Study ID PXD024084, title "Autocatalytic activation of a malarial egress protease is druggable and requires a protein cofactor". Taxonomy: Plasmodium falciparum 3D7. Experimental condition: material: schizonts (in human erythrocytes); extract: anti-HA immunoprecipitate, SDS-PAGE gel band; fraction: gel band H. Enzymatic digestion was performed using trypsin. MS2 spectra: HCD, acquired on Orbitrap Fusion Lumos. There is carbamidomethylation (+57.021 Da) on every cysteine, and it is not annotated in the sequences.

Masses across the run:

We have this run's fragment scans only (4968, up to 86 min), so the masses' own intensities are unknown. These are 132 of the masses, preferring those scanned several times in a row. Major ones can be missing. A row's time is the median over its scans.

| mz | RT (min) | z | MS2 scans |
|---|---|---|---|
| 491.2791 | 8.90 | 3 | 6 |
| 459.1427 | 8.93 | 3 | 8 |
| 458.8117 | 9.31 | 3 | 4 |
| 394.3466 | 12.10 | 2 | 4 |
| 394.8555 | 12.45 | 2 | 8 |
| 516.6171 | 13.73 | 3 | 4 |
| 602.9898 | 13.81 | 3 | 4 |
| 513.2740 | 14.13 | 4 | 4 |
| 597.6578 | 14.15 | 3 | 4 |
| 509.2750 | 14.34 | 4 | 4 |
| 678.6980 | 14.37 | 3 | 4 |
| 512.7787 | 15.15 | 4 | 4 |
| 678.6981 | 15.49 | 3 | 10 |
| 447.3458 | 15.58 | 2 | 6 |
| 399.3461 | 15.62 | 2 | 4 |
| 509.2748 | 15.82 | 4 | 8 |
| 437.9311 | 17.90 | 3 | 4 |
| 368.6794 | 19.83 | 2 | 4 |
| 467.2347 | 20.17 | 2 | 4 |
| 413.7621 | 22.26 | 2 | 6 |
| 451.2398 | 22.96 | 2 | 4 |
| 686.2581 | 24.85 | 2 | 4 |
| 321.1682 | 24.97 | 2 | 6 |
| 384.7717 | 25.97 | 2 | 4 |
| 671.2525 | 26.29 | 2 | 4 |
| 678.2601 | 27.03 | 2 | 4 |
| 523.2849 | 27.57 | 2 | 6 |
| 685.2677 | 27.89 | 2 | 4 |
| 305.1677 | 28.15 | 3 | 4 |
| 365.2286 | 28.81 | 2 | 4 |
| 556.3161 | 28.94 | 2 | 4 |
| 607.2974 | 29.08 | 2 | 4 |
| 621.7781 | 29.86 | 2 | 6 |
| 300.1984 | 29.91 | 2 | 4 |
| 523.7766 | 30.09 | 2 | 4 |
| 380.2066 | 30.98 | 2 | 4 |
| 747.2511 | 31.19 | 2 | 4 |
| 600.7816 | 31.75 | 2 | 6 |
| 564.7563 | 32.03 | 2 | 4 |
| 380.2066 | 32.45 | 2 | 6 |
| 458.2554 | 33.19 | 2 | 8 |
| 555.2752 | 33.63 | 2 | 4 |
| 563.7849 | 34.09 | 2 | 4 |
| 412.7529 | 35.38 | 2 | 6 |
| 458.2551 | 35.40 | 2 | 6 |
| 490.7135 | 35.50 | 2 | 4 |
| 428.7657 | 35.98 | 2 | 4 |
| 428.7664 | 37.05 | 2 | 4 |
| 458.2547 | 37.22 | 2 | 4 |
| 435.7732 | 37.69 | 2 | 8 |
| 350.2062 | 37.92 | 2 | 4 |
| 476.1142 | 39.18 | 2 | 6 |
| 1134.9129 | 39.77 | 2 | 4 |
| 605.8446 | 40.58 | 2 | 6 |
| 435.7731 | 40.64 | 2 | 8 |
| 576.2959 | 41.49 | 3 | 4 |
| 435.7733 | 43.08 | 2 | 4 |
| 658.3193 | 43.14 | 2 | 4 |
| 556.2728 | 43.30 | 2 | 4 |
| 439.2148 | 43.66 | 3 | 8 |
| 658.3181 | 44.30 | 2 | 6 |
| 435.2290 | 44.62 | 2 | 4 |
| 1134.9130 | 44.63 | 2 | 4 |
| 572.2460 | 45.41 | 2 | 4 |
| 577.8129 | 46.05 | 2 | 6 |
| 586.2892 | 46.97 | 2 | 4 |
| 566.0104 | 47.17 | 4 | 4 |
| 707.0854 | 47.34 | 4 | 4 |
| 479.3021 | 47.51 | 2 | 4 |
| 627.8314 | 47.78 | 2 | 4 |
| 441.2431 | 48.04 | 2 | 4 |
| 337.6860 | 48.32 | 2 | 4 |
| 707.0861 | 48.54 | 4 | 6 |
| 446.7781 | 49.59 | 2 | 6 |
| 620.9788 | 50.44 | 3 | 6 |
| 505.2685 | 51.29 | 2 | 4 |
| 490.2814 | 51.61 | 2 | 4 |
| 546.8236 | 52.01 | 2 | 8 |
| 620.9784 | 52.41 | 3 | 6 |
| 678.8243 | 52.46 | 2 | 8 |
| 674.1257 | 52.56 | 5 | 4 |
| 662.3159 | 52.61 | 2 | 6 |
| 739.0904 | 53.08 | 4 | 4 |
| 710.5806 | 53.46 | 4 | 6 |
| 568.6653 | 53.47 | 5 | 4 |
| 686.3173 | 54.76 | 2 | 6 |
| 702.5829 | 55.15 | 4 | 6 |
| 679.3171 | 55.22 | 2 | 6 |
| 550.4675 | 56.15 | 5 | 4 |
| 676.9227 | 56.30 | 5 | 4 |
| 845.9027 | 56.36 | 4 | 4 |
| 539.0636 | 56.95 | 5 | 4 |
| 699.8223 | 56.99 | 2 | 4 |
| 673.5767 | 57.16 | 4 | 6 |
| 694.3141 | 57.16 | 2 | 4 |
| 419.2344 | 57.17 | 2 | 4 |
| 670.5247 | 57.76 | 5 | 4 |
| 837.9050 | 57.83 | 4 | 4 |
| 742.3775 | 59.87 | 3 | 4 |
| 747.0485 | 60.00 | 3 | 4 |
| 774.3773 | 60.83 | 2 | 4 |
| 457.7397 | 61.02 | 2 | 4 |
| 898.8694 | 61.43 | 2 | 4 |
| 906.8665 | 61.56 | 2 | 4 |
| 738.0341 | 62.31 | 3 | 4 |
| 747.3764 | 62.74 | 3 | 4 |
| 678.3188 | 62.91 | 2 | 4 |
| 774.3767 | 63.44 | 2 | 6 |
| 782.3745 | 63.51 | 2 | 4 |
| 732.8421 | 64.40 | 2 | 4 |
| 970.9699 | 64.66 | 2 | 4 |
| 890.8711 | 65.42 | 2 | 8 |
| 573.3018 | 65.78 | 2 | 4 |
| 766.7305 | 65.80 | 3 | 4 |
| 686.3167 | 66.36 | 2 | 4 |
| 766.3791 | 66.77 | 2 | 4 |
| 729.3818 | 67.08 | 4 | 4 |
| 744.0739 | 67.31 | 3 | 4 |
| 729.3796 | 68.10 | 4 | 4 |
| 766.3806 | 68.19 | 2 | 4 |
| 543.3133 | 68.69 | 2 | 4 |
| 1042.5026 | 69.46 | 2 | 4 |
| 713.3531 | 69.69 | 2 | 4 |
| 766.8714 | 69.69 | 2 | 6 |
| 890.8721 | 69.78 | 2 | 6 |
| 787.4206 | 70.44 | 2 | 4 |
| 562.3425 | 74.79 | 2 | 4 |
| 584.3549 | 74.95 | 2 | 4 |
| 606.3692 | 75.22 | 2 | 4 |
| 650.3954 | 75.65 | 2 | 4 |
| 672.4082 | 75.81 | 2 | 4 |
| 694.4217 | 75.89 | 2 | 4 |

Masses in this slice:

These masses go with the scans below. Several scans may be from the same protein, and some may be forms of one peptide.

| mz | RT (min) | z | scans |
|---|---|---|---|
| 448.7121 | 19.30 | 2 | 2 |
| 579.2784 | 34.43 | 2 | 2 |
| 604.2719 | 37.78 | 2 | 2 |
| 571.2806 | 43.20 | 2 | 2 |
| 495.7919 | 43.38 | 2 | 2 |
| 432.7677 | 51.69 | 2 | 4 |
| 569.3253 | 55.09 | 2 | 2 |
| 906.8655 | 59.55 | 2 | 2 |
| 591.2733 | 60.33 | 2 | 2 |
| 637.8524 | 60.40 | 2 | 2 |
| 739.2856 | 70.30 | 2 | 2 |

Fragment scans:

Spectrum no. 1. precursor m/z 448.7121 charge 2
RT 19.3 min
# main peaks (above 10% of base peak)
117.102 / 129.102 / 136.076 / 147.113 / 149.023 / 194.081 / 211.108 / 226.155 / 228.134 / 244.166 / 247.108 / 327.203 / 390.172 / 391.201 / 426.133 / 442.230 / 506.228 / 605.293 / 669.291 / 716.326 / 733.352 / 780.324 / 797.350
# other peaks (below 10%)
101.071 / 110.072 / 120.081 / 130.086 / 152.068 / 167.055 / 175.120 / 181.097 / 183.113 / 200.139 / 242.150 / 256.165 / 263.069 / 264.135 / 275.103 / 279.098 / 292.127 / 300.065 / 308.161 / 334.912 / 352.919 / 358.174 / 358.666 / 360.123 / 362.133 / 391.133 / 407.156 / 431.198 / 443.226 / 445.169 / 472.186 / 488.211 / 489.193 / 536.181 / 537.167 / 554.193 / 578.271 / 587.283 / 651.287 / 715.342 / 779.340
Ranked matches: {"VQYDM(ox)PK": "near certain, 99%"}
Protein: Ring-infected erythrocyte surface antigen (PF3D7_1149200, Q8IHN1)
Peak identities: 244.166 = y2, 605.293 = y5-CH4SO, 669.291 = y5, 780.324 = y6-NH3, 228.134 = b2, 506.228 = b4, 390.172 = y6-H2O²⁺, 391.201 = b3, 211.108 = b2-NH3, 327.203 = y3-CH4SO, 733.352 = y6-CH4SO, 797.350 = y6, 426.133 = internal-YDM(ox), 226.155 = y2-H2O, 136.076 = imm(Y), 442.230 = y4-CH4SO, 129.102 = y1-H2O, 147.113 = y1, 279.098 = internal-YD, 200.139 = a2, 101.071 = imm(Q), 407.156 = internal-QYD, 779.340 = y6-H2O, 554.193 = internal-QYDM(ox), 263.069 = internal-DM(ox), 264.135 = internal-QY-CO, 130.086 = y1-NH3, 651.287 = y5-H2O, 360.123 = internal-DM(ox)P, 292.127 = internal-QY, 489.193 = b4-NH3, 488.211 = b4-H2O

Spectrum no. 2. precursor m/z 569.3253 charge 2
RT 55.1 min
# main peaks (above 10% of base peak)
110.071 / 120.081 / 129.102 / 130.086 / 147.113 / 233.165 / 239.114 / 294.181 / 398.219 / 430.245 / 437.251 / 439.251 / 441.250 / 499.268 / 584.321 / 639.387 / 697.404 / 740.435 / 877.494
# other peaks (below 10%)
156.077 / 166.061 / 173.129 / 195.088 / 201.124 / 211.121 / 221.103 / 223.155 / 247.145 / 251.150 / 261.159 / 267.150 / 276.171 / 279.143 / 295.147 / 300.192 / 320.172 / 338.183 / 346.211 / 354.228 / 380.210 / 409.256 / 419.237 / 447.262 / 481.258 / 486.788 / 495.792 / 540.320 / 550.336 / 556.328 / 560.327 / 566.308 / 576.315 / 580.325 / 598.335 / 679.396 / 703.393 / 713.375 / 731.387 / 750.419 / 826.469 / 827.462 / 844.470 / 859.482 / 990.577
Ranked matches: {"FIHTVVFFK": "near certain, 99%"}
Protein: Serine-repeat antigen protein 6 (SERA6, Q9TY96)
Peak identities: 120.081 = imm(F), 110.071 = imm(H), 439.251 = y7²⁺, 147.113 = y1, 233.165 = a2, 294.181 = y2, 740.435 = y6, 129.102 = y1-H2O, 430.245 = y7-H2O²⁺, 130.086 = y1-NH3, 398.219 = b3, 877.494 = y7, 441.250 = y3, 239.114 = internal-HT, 437.251 = internal-HTVV, 697.404 = b6, 499.268 = b4, 639.387 = y5, 540.320 = y4, 300.192 = internal-TVV, 580.325 = b5-H2O, 598.335 = b5, 338.183 = internal-HTV, 201.124 = internal-TV, 859.482 = y7-H2O, 251.150 = internal-IH, 481.258 = b4-H2O, 267.150 = internal-FF-CO, 679.396 = b6-H2O, 447.262 = internal-TVVF, 844.470 = b7, 276.171 = y2-H2O, 495.792 = y8²⁺, 486.788 = y8-H2O²⁺, 380.210 = b3-H2O, 261.159 = b2, 247.145 = internal-VF, 320.172 = internal-HTV-H2O, 221.103 = internal-HT-H2O, 826.469 = b7-H2O, 223.155 = internal-IH-CO, 211.121 = internal-HT-CO, 346.211 = internal-VVF, 295.147 = internal-FF, 990.577 = y8, 173.129 = internal-TV-CO, 560.327 = precursor-H2O²⁺

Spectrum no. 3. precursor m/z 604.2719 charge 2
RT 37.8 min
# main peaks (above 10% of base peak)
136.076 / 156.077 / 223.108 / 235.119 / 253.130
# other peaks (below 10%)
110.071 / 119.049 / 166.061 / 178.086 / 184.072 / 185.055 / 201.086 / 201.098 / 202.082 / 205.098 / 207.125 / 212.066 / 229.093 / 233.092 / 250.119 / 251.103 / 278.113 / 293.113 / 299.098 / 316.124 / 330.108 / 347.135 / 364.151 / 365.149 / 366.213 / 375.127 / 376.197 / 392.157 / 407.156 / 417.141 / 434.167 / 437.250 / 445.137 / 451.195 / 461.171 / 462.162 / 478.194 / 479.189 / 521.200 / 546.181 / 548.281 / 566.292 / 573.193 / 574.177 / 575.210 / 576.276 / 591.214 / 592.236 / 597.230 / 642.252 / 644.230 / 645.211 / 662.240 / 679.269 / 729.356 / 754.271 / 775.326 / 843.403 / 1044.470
Ranked matches: {"YSNNYEAIPH": "near certain, 99%"}
Protein: Ring-infected erythrocyte surface antigen (PF3D7_1149200, Q8IHN1)
Peak identities: 253.130 = y2, 136.076 = imm(Y), 235.119 = y2-H2O, 156.077 = y1, 223.108 = a2, 251.103 = b2, 110.071 = imm(H), 566.292 = y5, 229.093 = internal-NN, 366.213 = y3, 437.250 = y4, 364.151 = internal-YEA, 202.082 = internal-SN, 478.194 = internal-NYEA, 479.189 = b4, 729.356 = y6, 462.162 = b4-NH3, 548.281 = y5-H2O, 347.135 = b3-H2O, 392.157 = internal-NNY, 233.092 = b2-H2O, 278.113 = internal-NY, 316.124 = internal-SNN, 184.072 = internal-SN-H2O, 365.149 = b3, 250.119 = internal-NY-CO, 1044.470 = y9, 293.113 = internal-YE, 521.200 = internal-NNYE, 407.156 = internal-NYE, 201.098 = internal-NN-CO, 451.195 = a4, 201.086 = internal-EA, 642.252 = b5, 843.403 = y7, 754.271 = b6-NH3

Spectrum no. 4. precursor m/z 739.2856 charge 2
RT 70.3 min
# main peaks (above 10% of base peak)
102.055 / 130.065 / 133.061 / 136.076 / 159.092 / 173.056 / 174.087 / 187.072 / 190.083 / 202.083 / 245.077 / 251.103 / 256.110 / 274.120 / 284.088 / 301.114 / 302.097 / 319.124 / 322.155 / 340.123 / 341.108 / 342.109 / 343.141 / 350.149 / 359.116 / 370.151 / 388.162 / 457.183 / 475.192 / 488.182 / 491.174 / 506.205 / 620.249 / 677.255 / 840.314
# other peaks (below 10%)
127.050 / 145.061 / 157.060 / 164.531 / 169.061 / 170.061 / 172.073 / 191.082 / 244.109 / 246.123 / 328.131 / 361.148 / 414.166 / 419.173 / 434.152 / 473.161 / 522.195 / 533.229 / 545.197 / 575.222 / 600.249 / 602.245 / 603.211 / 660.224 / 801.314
Ranked matches: {"NSWSYYWGDEGN": "near certain, 99%"}
Protein: Serine-repeat antigen protein 6 (SERA6, Q9TY96)
Peak identities: 159.092 = imm(W), 133.061 = y1, 173.056 = y2-NH3, 190.083 = y2, 457.183 = b4-H2O, 136.076 = imm(Y), 302.097 = y3-NH3, 202.083 = b2, 677.255 = y6, 388.162 = b3, 102.055 = imm(E), 491.174 = y5, 301.114 = y3-H2O, 370.151 = b3-H2O, 620.249 = b5-H2O, 475.192 = b4, 245.077 = internal-DE, 322.155 = internal-YW-CO, 350.149 = internal-YW, 251.103 = internal-SY, 256.110 = internal-SW-H2O, 343.141 = internal-SWS-H2O, 274.120 = internal-SW, 319.124 = y3, 840.314 = y7, 187.072 = internal-EG, 174.087 = a2, 473.161 = y5-H2O, 522.195 = internal-YWGD, 600.249 = internal-WSYY, 434.152 = y4, 414.166 = internal-SYY, 169.061 = internal-EG-H2O, 801.314 = b6, 244.109 = internal-WG, 172.073 = y2-H2O, 660.224 = y6-NH3, 246.123 = internal-SW-CO, 361.148 = internal-SWS

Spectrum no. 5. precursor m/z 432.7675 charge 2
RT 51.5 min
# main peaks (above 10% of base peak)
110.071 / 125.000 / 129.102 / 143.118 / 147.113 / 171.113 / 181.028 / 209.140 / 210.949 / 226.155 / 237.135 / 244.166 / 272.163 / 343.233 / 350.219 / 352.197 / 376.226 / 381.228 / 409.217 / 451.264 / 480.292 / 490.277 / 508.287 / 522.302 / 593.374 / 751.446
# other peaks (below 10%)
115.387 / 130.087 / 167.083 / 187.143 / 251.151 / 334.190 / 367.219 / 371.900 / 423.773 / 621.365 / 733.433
Ranked matches: {"LGTIHVPK": "near certain, 99%"}
Protein: Serine-repeat antigen protein 6 (SERA6, Q9TY96)
Peak identities: 244.166 = y2, 409.217 = internal-GTIH, 751.446 = y7, 237.135 = internal-HV, 480.292 = y4, 110.071 = imm(H), 352.197 = internal-TIH, 376.226 = y7²⁺, 147.113 = y1, 171.113 = b2, 350.219 = internal-IHV, 143.118 = a2, 129.102 = y1-H2O, 226.155 = y2-H2O, 522.302 = b5, 209.140 = internal-HV-CO, 451.264 = internal-TIHV, 593.374 = y5, 272.163 = b3, 343.233 = y3, 251.151 = internal-IH, 733.433 = y7-H2O, 621.365 = b6, 367.219 = y7-H2O²⁺, 130.087 = y1-NH3

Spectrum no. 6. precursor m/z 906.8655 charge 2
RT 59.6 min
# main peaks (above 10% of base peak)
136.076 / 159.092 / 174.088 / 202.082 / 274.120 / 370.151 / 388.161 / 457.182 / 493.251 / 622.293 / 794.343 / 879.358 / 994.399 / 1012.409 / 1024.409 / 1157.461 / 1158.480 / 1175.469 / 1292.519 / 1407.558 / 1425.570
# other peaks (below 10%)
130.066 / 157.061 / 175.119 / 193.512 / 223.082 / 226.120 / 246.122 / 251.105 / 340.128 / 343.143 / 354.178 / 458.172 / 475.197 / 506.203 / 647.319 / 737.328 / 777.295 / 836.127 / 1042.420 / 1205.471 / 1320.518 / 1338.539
Against scan 4, the neutral mass is about 335.16 Da heavier. The peaks in common include that scan's b2, b3 and b4. Shifted by that mass: that scan's y6 to 1012.409 (y8 here), y7 to 1175.469 (y9 here).
Ranked matches: {"NSWSYYW(diox)GDEGNFR": "very likely, 90%"}
Protein: Serine-repeat antigen protein 6 (SERA6, Q9TY96)
Peak identities: 794.343 = y7, 159.092 = imm(W), 994.399 = y8-H2O, 202.082 = b2, 1157.461 = y9-H2O, 622.293 = y5, 388.161 = b3, 136.076 = imm(Y), 1425.570 = y11, 457.182 = b4-H2O, 1407.558 = y11-H2O, 174.088 = a2, 493.251 = y4, 1175.469 = y9, 370.151 = b3-H2O, 1012.409 = y8, 274.120 = internal-SW, 175.119 = y1, 1320.518 = y10-H2O, 737.328 = y6, 1338.539 = y10, 475.197 = b4, 458.172 = b4-NH3, 246.122 = internal-SW-CO

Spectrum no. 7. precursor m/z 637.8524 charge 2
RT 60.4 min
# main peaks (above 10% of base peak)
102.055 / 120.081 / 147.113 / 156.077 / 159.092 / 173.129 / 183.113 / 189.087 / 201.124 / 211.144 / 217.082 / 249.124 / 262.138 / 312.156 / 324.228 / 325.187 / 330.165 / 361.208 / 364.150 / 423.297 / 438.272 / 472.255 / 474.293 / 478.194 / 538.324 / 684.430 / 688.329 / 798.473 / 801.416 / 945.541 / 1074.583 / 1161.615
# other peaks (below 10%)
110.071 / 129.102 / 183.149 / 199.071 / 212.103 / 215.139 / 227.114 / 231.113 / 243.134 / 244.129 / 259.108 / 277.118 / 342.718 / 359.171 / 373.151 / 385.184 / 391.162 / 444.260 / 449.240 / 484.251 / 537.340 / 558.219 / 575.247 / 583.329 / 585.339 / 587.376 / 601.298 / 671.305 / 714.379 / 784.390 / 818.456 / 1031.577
Ranked matches: {"ISEFNPLIVDK": "near certain, 99%"}
Protein: Ring-infected erythrocyte surface antigen (PF3D7_0102200, Q8I0U6)
Peak identities: 684.430 = y6, 1161.615 = y10, 173.129 = a2, 312.156 = b3-H2O, 361.208 = y3, 201.124 = b2, 798.473 = y7, 262.138 = y2, 183.113 = b2-H2O, 474.293 = y4, 945.541 = y8, 217.082 = internal-SE, 102.055 = imm(E), 324.228 = internal-PLI, 211.144 = internal-PL, 120.081 = imm(F), 1074.583 = y9, 325.187 = internal-NPL, 688.329 = b6, 147.113 = y1, 538.324 = internal-PLIVD, 438.272 = internal-NPLI, 189.087 = internal-SE-CO, 472.255 = internal-FNPL, 478.194 = internal-SEFN, 330.165 = b3, 801.416 = b7, 364.150 = internal-SEF, 423.297 = internal-PLIV, 249.124 = internal-EF-CO, 373.151 = internal-EFN-H2O, 199.071 = internal-SE-H2O, 342.718 = y6²⁺, 183.149 = internal-PL-CO, 391.162 = internal-EFN, 587.376 = y5, 129.102 = y1-H2O, 212.103 = internal-NP, 277.118 = internal-EF, 259.108 = internal-EF-H2O, 671.305 = b6-NH3, 784.390 = b7-NH3, 359.171 = internal-FNP, 244.129 = y2-H2O

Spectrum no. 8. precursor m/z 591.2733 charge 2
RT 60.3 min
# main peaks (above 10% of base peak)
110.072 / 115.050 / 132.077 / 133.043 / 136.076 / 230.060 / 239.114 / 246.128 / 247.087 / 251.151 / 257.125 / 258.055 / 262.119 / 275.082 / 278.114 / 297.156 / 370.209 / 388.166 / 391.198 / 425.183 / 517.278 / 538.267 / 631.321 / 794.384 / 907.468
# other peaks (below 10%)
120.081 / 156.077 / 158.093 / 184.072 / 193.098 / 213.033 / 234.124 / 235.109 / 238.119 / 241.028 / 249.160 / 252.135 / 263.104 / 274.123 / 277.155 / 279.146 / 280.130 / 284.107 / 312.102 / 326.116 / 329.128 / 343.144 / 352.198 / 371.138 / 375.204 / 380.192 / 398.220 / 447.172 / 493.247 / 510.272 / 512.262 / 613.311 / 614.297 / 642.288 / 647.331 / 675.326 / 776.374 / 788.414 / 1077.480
Ranked matches: {"NCLYNFIHT": "near certain, 99%"}
Protein: Serine-repeat antigen protein 6 (SERA6, Q9TY96)
Peak identities: 257.125 = y2, 275.082 = b2, 110.072 = imm(H), 239.114 = y2-H2O, 794.384 = y6, 425.183 = internal-YNF, 247.087 = a2, 246.128 = internal-CL-CO, 388.166 = b3, 278.114 = internal-YN, 631.321 = y5, 133.043 = imm(C(cam)), 391.198 = internal-LYN, 370.209 = y3, 538.267 = internal-LYNF, 136.076 = imm(Y), 907.468 = y7, 258.055 = b2-NH3, 251.151 = internal-IH, 517.278 = y4, 262.119 = internal-NF, 776.374 = y6-H2O, 234.124 = internal-NF-CO, 352.198 = y3-H2O, 274.123 = internal-CL, 375.204 = internal-NFI, 512.262 = internal-NFIH, 120.081 = imm(F), 398.220 = internal-FIH, 249.160 = internal-LY-CO, 277.155 = internal-LY, 371.138 = b3-NH3, 613.311 = y5-H2O, 614.297 = y5-NH3

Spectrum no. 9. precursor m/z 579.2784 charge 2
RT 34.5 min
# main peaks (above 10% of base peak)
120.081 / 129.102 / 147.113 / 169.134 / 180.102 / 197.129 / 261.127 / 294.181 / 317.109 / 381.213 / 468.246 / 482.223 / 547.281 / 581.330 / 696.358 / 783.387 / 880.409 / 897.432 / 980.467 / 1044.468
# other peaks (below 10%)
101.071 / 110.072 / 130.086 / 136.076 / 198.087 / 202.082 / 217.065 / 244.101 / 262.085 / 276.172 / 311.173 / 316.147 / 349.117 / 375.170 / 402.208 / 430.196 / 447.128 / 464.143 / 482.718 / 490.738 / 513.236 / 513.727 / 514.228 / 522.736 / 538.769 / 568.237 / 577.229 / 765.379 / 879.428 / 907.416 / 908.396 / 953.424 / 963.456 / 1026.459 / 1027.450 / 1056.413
Ranked matches: {"IM(ox)NSDISSFK": "near certain, 99%"}
Protein: Ring-infected erythrocyte surface antigen (PF3D7_0102200, Q8I0U6)
Peak identities: 897.432 = y8, 468.246 = y4, 783.387 = y7, 147.113 = y1, 261.127 = b2, 1044.468 = y9, 581.330 = y5, 381.213 = y3, 980.467 = y9-CH4SO, 294.181 = y2, 120.081 = imm(F), 129.102 = y1-H2O, 547.281 = precursor-CH4SO²⁺, 696.358 = y6, 197.129 = b2-CH4SO, 880.409 = y8-NH3, 317.109 = internal-NSD, 262.085 = internal-M(ox)N, 130.086 = y1-NH3, 202.082 = internal-NS, 490.738 = y9-CH4SO²⁺, 514.228 = y9-NH3²⁺, 577.229 = b5, 430.196 = internal-NSDI, 464.143 = internal-M(ox)NSD, 522.736 = y9²⁺, 349.117 = internal-M(ox)NS, 1027.450 = y9-NH3, 311.173 = b3-CH4SO, 375.170 = b3, 879.428 = y8-H2O, 765.379 = y7-H2O, 513.727 = y9-H2O²⁺, 276.172 = y2-H2O, 1026.459 = y9-H2O

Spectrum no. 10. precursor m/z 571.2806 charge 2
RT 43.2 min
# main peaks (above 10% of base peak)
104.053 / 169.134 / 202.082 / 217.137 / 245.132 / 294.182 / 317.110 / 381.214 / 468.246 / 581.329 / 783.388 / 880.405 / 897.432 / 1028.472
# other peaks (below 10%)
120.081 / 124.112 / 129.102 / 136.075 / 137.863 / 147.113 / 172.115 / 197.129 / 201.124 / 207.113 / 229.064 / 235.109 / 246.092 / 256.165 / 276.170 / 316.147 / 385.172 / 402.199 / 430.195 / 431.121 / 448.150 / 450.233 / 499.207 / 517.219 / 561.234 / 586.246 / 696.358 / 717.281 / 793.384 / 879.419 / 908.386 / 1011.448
Relative to scan 9, the neutral mass is about 16.00 Da lighter. The peaks in common include that scan's y1, y2, y3, y4, y5, y6, y7 and y8. Moved by the same mass: scan 9's b2 to 245.132, b5 to 561.234, y9 to 1028.472.
Ranked matches: {"IMNSDISSFK": "near certain, 99%"}
Protein: Ring-infected erythrocyte surface antigen (PF3D7_0102200, Q8I0U6)
Peak identities: 217.137 = a2, 897.432 = y8, 1028.472 = y9, 468.246 = y4, 783.388 = y7, 581.329 = y5, 104.053 = imm(M), 245.132 = b2, 381.214 = y3, 317.110 = internal-NSD, 880.405 = y8-NH3, 202.082 = internal-NS, 294.182 = y2, 147.113 = y1, 120.081 = imm(F), 696.358 = y6, 246.092 = internal-MN, 1011.448 = y9-NH3, 430.195 = internal-NSDI, 129.102 = y1-H2O, 448.150 = internal-MNSD, 879.419 = y8-H2O, 201.124 = internal-IS, 561.234 = b5, 450.233 = y4-H2O, 235.109 = internal-SF, 276.170 = y2-H2O, 207.113 = internal-SF-CO

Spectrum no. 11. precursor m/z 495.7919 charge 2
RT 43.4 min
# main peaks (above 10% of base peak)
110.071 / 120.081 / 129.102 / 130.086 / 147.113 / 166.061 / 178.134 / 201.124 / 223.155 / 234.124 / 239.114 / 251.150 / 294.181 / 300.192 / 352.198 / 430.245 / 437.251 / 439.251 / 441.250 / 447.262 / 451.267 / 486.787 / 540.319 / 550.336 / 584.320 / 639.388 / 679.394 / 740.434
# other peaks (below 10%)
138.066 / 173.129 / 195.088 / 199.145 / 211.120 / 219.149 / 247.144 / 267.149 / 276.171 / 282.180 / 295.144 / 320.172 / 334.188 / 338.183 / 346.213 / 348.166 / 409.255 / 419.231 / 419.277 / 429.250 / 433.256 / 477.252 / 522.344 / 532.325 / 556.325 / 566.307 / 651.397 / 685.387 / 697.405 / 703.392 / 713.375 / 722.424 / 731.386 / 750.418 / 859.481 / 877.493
Relative to scan 2, the neutral mass is about 147.07 Da lighter. Recurring here: scan 2's y1, y2, y3, y4, y5, y6, y7 and y7²⁺. Moved by the same mass: that scan's b3 to 251.150 (b2 here), b4 to 352.198 (b3 here), b5 to 451.267 (b4 here), b6 to 550.336 (b5 here), b7 to 697.405 (b6 here).
Ranked matches: {"IHTVVFFK": "near certain, 99%"}
Protein: Serine-repeat antigen protein 6 (SERA6, Q9TY96)
Peak identities: 251.150 = b2, 110.071 = imm(H), 120.081 = imm(F), 147.113 = y1, 439.251 = y7²⁺, 740.434 = y6, 294.181 = y2, 430.245 = y7-H2O²⁺, 129.102 = y1-H2O, 441.250 = y3, 300.192 = internal-TVV, 130.086 = y1-NH3, 223.155 = a2, 201.124 = internal-TV, 239.114 = internal-HT, 540.319 = y4, 437.251 = internal-HTVV, 352.198 = b3, 639.388 = y5, 550.336 = b5, 447.262 = internal-TVVF, 679.394 = b6-H2O, 486.787 = precursor-H2O²⁺, 451.267 = b4, 532.325 = b5-H2O, 276.171 = y2-H2O, 334.188 = b3-H2O, 267.149 = internal-FF-CO, 433.256 = b4-H2O, 247.144 = internal-VF, 173.129 = internal-TV-CO, 877.493 = y7, 338.183 = internal-HTV, 697.405 = b6, 346.213 = internal-VVF, 219.149 = internal-VF-CO, 859.481 = y7-H2O, 211.120 = internal-HT-CO, 282.180 = internal-TVV-H2O, 295.144 = internal-FF, 199.145 = internal-VV, 722.424 = y6-H2O, 320.172 = internal-HTV-H2O, 522.344 = a5

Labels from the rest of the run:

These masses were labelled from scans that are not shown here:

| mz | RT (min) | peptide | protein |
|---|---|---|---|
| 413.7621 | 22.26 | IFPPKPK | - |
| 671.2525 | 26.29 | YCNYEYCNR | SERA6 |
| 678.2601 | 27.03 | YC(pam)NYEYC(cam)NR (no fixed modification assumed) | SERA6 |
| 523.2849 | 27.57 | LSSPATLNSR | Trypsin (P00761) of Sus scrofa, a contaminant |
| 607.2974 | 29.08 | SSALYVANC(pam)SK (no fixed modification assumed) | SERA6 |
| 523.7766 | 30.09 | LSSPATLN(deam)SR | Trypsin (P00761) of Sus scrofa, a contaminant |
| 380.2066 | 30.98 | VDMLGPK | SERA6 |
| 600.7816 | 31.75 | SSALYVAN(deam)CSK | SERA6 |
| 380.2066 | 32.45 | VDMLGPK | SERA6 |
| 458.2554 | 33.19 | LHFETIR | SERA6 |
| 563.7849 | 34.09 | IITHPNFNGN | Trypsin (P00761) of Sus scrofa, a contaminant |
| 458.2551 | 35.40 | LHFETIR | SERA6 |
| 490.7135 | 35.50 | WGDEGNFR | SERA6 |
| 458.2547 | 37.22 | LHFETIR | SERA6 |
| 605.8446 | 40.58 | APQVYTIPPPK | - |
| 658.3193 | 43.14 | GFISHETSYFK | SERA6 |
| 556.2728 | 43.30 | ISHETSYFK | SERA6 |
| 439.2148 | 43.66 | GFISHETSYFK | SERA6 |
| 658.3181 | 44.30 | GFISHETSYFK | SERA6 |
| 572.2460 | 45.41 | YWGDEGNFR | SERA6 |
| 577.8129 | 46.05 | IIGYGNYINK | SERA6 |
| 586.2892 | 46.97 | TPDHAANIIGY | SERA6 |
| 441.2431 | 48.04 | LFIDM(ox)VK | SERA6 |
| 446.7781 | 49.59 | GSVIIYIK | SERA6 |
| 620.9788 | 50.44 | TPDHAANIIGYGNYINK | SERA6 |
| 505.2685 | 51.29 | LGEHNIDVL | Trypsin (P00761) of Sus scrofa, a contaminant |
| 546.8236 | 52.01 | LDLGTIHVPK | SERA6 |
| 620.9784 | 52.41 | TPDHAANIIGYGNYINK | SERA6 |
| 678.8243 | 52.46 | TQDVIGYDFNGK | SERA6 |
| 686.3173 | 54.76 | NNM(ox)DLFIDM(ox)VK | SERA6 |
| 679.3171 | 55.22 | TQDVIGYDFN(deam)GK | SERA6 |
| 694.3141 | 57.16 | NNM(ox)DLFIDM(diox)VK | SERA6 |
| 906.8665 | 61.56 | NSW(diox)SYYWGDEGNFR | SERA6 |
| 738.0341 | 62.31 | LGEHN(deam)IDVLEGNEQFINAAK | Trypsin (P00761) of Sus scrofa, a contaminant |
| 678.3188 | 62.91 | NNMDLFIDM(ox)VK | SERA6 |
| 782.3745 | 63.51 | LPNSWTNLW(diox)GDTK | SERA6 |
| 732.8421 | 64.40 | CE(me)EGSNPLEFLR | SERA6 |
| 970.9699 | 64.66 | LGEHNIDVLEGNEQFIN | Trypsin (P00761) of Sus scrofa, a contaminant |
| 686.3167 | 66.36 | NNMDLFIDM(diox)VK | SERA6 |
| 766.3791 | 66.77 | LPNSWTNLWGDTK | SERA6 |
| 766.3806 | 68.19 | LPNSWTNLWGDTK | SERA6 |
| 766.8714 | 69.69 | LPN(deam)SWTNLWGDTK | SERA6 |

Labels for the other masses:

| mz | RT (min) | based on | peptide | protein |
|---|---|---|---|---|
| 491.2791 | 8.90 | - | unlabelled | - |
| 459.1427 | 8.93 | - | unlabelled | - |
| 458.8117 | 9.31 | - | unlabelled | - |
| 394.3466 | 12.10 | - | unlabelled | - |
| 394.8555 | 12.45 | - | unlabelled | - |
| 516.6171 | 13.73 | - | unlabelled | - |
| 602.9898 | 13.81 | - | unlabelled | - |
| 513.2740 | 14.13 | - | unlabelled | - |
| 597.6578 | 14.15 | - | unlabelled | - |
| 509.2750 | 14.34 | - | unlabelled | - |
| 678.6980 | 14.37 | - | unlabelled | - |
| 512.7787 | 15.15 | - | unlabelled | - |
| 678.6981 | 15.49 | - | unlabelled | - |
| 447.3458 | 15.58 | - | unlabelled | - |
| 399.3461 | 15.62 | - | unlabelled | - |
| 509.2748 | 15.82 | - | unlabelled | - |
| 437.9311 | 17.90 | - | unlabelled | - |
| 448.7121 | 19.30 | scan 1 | VQYDM(ox)PK | Ring-infected erythrocyte surface antigen (Q8IHN1) |
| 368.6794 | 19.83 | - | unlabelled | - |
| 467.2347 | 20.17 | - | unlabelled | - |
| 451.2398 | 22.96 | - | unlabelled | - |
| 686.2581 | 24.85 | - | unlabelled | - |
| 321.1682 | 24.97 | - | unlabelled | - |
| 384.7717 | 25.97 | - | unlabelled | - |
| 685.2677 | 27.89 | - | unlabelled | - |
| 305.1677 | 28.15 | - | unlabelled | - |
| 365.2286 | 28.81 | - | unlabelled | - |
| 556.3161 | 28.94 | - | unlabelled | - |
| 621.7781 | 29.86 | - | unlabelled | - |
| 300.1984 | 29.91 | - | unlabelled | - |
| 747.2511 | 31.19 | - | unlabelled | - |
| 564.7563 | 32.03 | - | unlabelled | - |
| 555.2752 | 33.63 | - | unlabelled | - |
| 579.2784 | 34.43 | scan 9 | IM(ox)NSDISSFK | Ring-infected erythrocyte surface antigen (Q8I0U6) |
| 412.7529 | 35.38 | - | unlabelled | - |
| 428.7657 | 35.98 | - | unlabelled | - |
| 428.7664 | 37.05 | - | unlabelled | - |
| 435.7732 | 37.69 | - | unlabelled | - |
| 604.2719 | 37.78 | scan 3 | YSNNYEAIPH | Ring-infected erythrocyte surface antigen (Q8IHN1) |
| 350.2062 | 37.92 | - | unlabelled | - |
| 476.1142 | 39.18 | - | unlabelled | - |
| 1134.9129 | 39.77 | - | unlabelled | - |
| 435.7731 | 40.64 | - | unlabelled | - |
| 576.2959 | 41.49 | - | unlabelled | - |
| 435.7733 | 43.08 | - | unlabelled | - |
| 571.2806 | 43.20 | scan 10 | IMNSDISSFK | Ring-infected erythrocyte surface antigen (Q8I0U6) |
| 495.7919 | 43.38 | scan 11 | IHTVVFFK | SERA6 |
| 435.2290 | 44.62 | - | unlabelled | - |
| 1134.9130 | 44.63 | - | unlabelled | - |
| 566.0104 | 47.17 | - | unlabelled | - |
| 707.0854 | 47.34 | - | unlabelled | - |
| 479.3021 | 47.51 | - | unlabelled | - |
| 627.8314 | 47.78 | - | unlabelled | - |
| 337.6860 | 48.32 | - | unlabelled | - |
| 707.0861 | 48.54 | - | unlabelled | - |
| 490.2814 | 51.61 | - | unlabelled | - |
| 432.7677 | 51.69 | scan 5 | LGTIHVPK | SERA6 |
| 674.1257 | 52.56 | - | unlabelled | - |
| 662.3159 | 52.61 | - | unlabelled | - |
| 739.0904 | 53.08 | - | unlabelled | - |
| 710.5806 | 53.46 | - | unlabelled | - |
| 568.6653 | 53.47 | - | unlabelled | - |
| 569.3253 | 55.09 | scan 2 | FIHTVVFFK | SERA6 |
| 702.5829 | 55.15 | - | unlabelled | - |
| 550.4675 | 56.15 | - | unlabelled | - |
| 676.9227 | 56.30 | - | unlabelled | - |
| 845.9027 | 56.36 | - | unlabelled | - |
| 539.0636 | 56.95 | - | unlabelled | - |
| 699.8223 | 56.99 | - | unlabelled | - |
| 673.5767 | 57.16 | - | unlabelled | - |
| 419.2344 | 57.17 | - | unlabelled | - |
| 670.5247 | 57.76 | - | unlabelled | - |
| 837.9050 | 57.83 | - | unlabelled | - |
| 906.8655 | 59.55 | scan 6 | NSWSYYW(diox)GDEGNFR | SERA6 |
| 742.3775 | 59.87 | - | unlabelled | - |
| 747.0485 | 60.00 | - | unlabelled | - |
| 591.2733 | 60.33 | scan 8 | NCLYNFIHT | SERA6 |
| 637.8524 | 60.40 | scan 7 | ISEFNPLIVDK | Ring-infected erythrocyte surface antigen (Q8I0U6) |
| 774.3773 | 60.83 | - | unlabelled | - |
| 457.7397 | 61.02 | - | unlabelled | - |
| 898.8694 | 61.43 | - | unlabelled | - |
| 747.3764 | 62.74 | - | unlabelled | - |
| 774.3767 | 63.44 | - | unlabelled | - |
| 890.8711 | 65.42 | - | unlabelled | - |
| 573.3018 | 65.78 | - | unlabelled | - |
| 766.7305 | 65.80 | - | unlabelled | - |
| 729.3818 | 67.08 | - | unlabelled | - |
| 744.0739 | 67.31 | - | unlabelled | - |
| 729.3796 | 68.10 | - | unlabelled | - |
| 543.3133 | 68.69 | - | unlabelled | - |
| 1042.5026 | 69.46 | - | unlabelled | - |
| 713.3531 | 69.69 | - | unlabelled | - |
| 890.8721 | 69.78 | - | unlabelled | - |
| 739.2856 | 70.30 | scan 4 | NSWSYYWGDEGN | SERA6 |
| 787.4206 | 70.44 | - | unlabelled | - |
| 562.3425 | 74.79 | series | likely a PEG-type polymer or detergent, in a series 44.026 Da apart in neutral mass | - |
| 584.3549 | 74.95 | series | likely a PEG-type polymer or detergent, in a series 44.026 Da apart in neutral mass | - |
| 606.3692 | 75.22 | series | likely a PEG-type polymer or detergent, in a series 44.026 Da apart in neutral mass | - |
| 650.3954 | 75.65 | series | likely a PEG-type polymer or detergent, in a series 44.026 Da apart in neutral mass | - |
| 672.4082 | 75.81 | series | likely a PEG-type polymer or detergent, in a series 44.026 Da apart in neutral mass | - |
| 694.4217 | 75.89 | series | likely a PEG-type polymer or detergent, in a series 44.026 Da apart in neutral mass | - |

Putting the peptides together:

- Scans 1 and 3: 2 peptides of Ring-infected erythrocyte surface antigen (PF3D7_1149200, Q8IHN1). These scans cover residues 148-157 and 222-228 of its 1090 residues.
- Scans 2, 4, 5, 6, 8 and 11: 6 peptides of Serine-repeat antigen protein 6 (SERA6, Q9TY96). These scans cover residues 835-848, 856-869 and 872-879 of its 1031 residues.
- Scans 7, 9 and 10: 2 peptides of Ring-infected erythrocyte surface antigen (PF3D7_0102200, Q8I0U6). These scans cover residues 159-169 and 297-306 of its 1085 residues.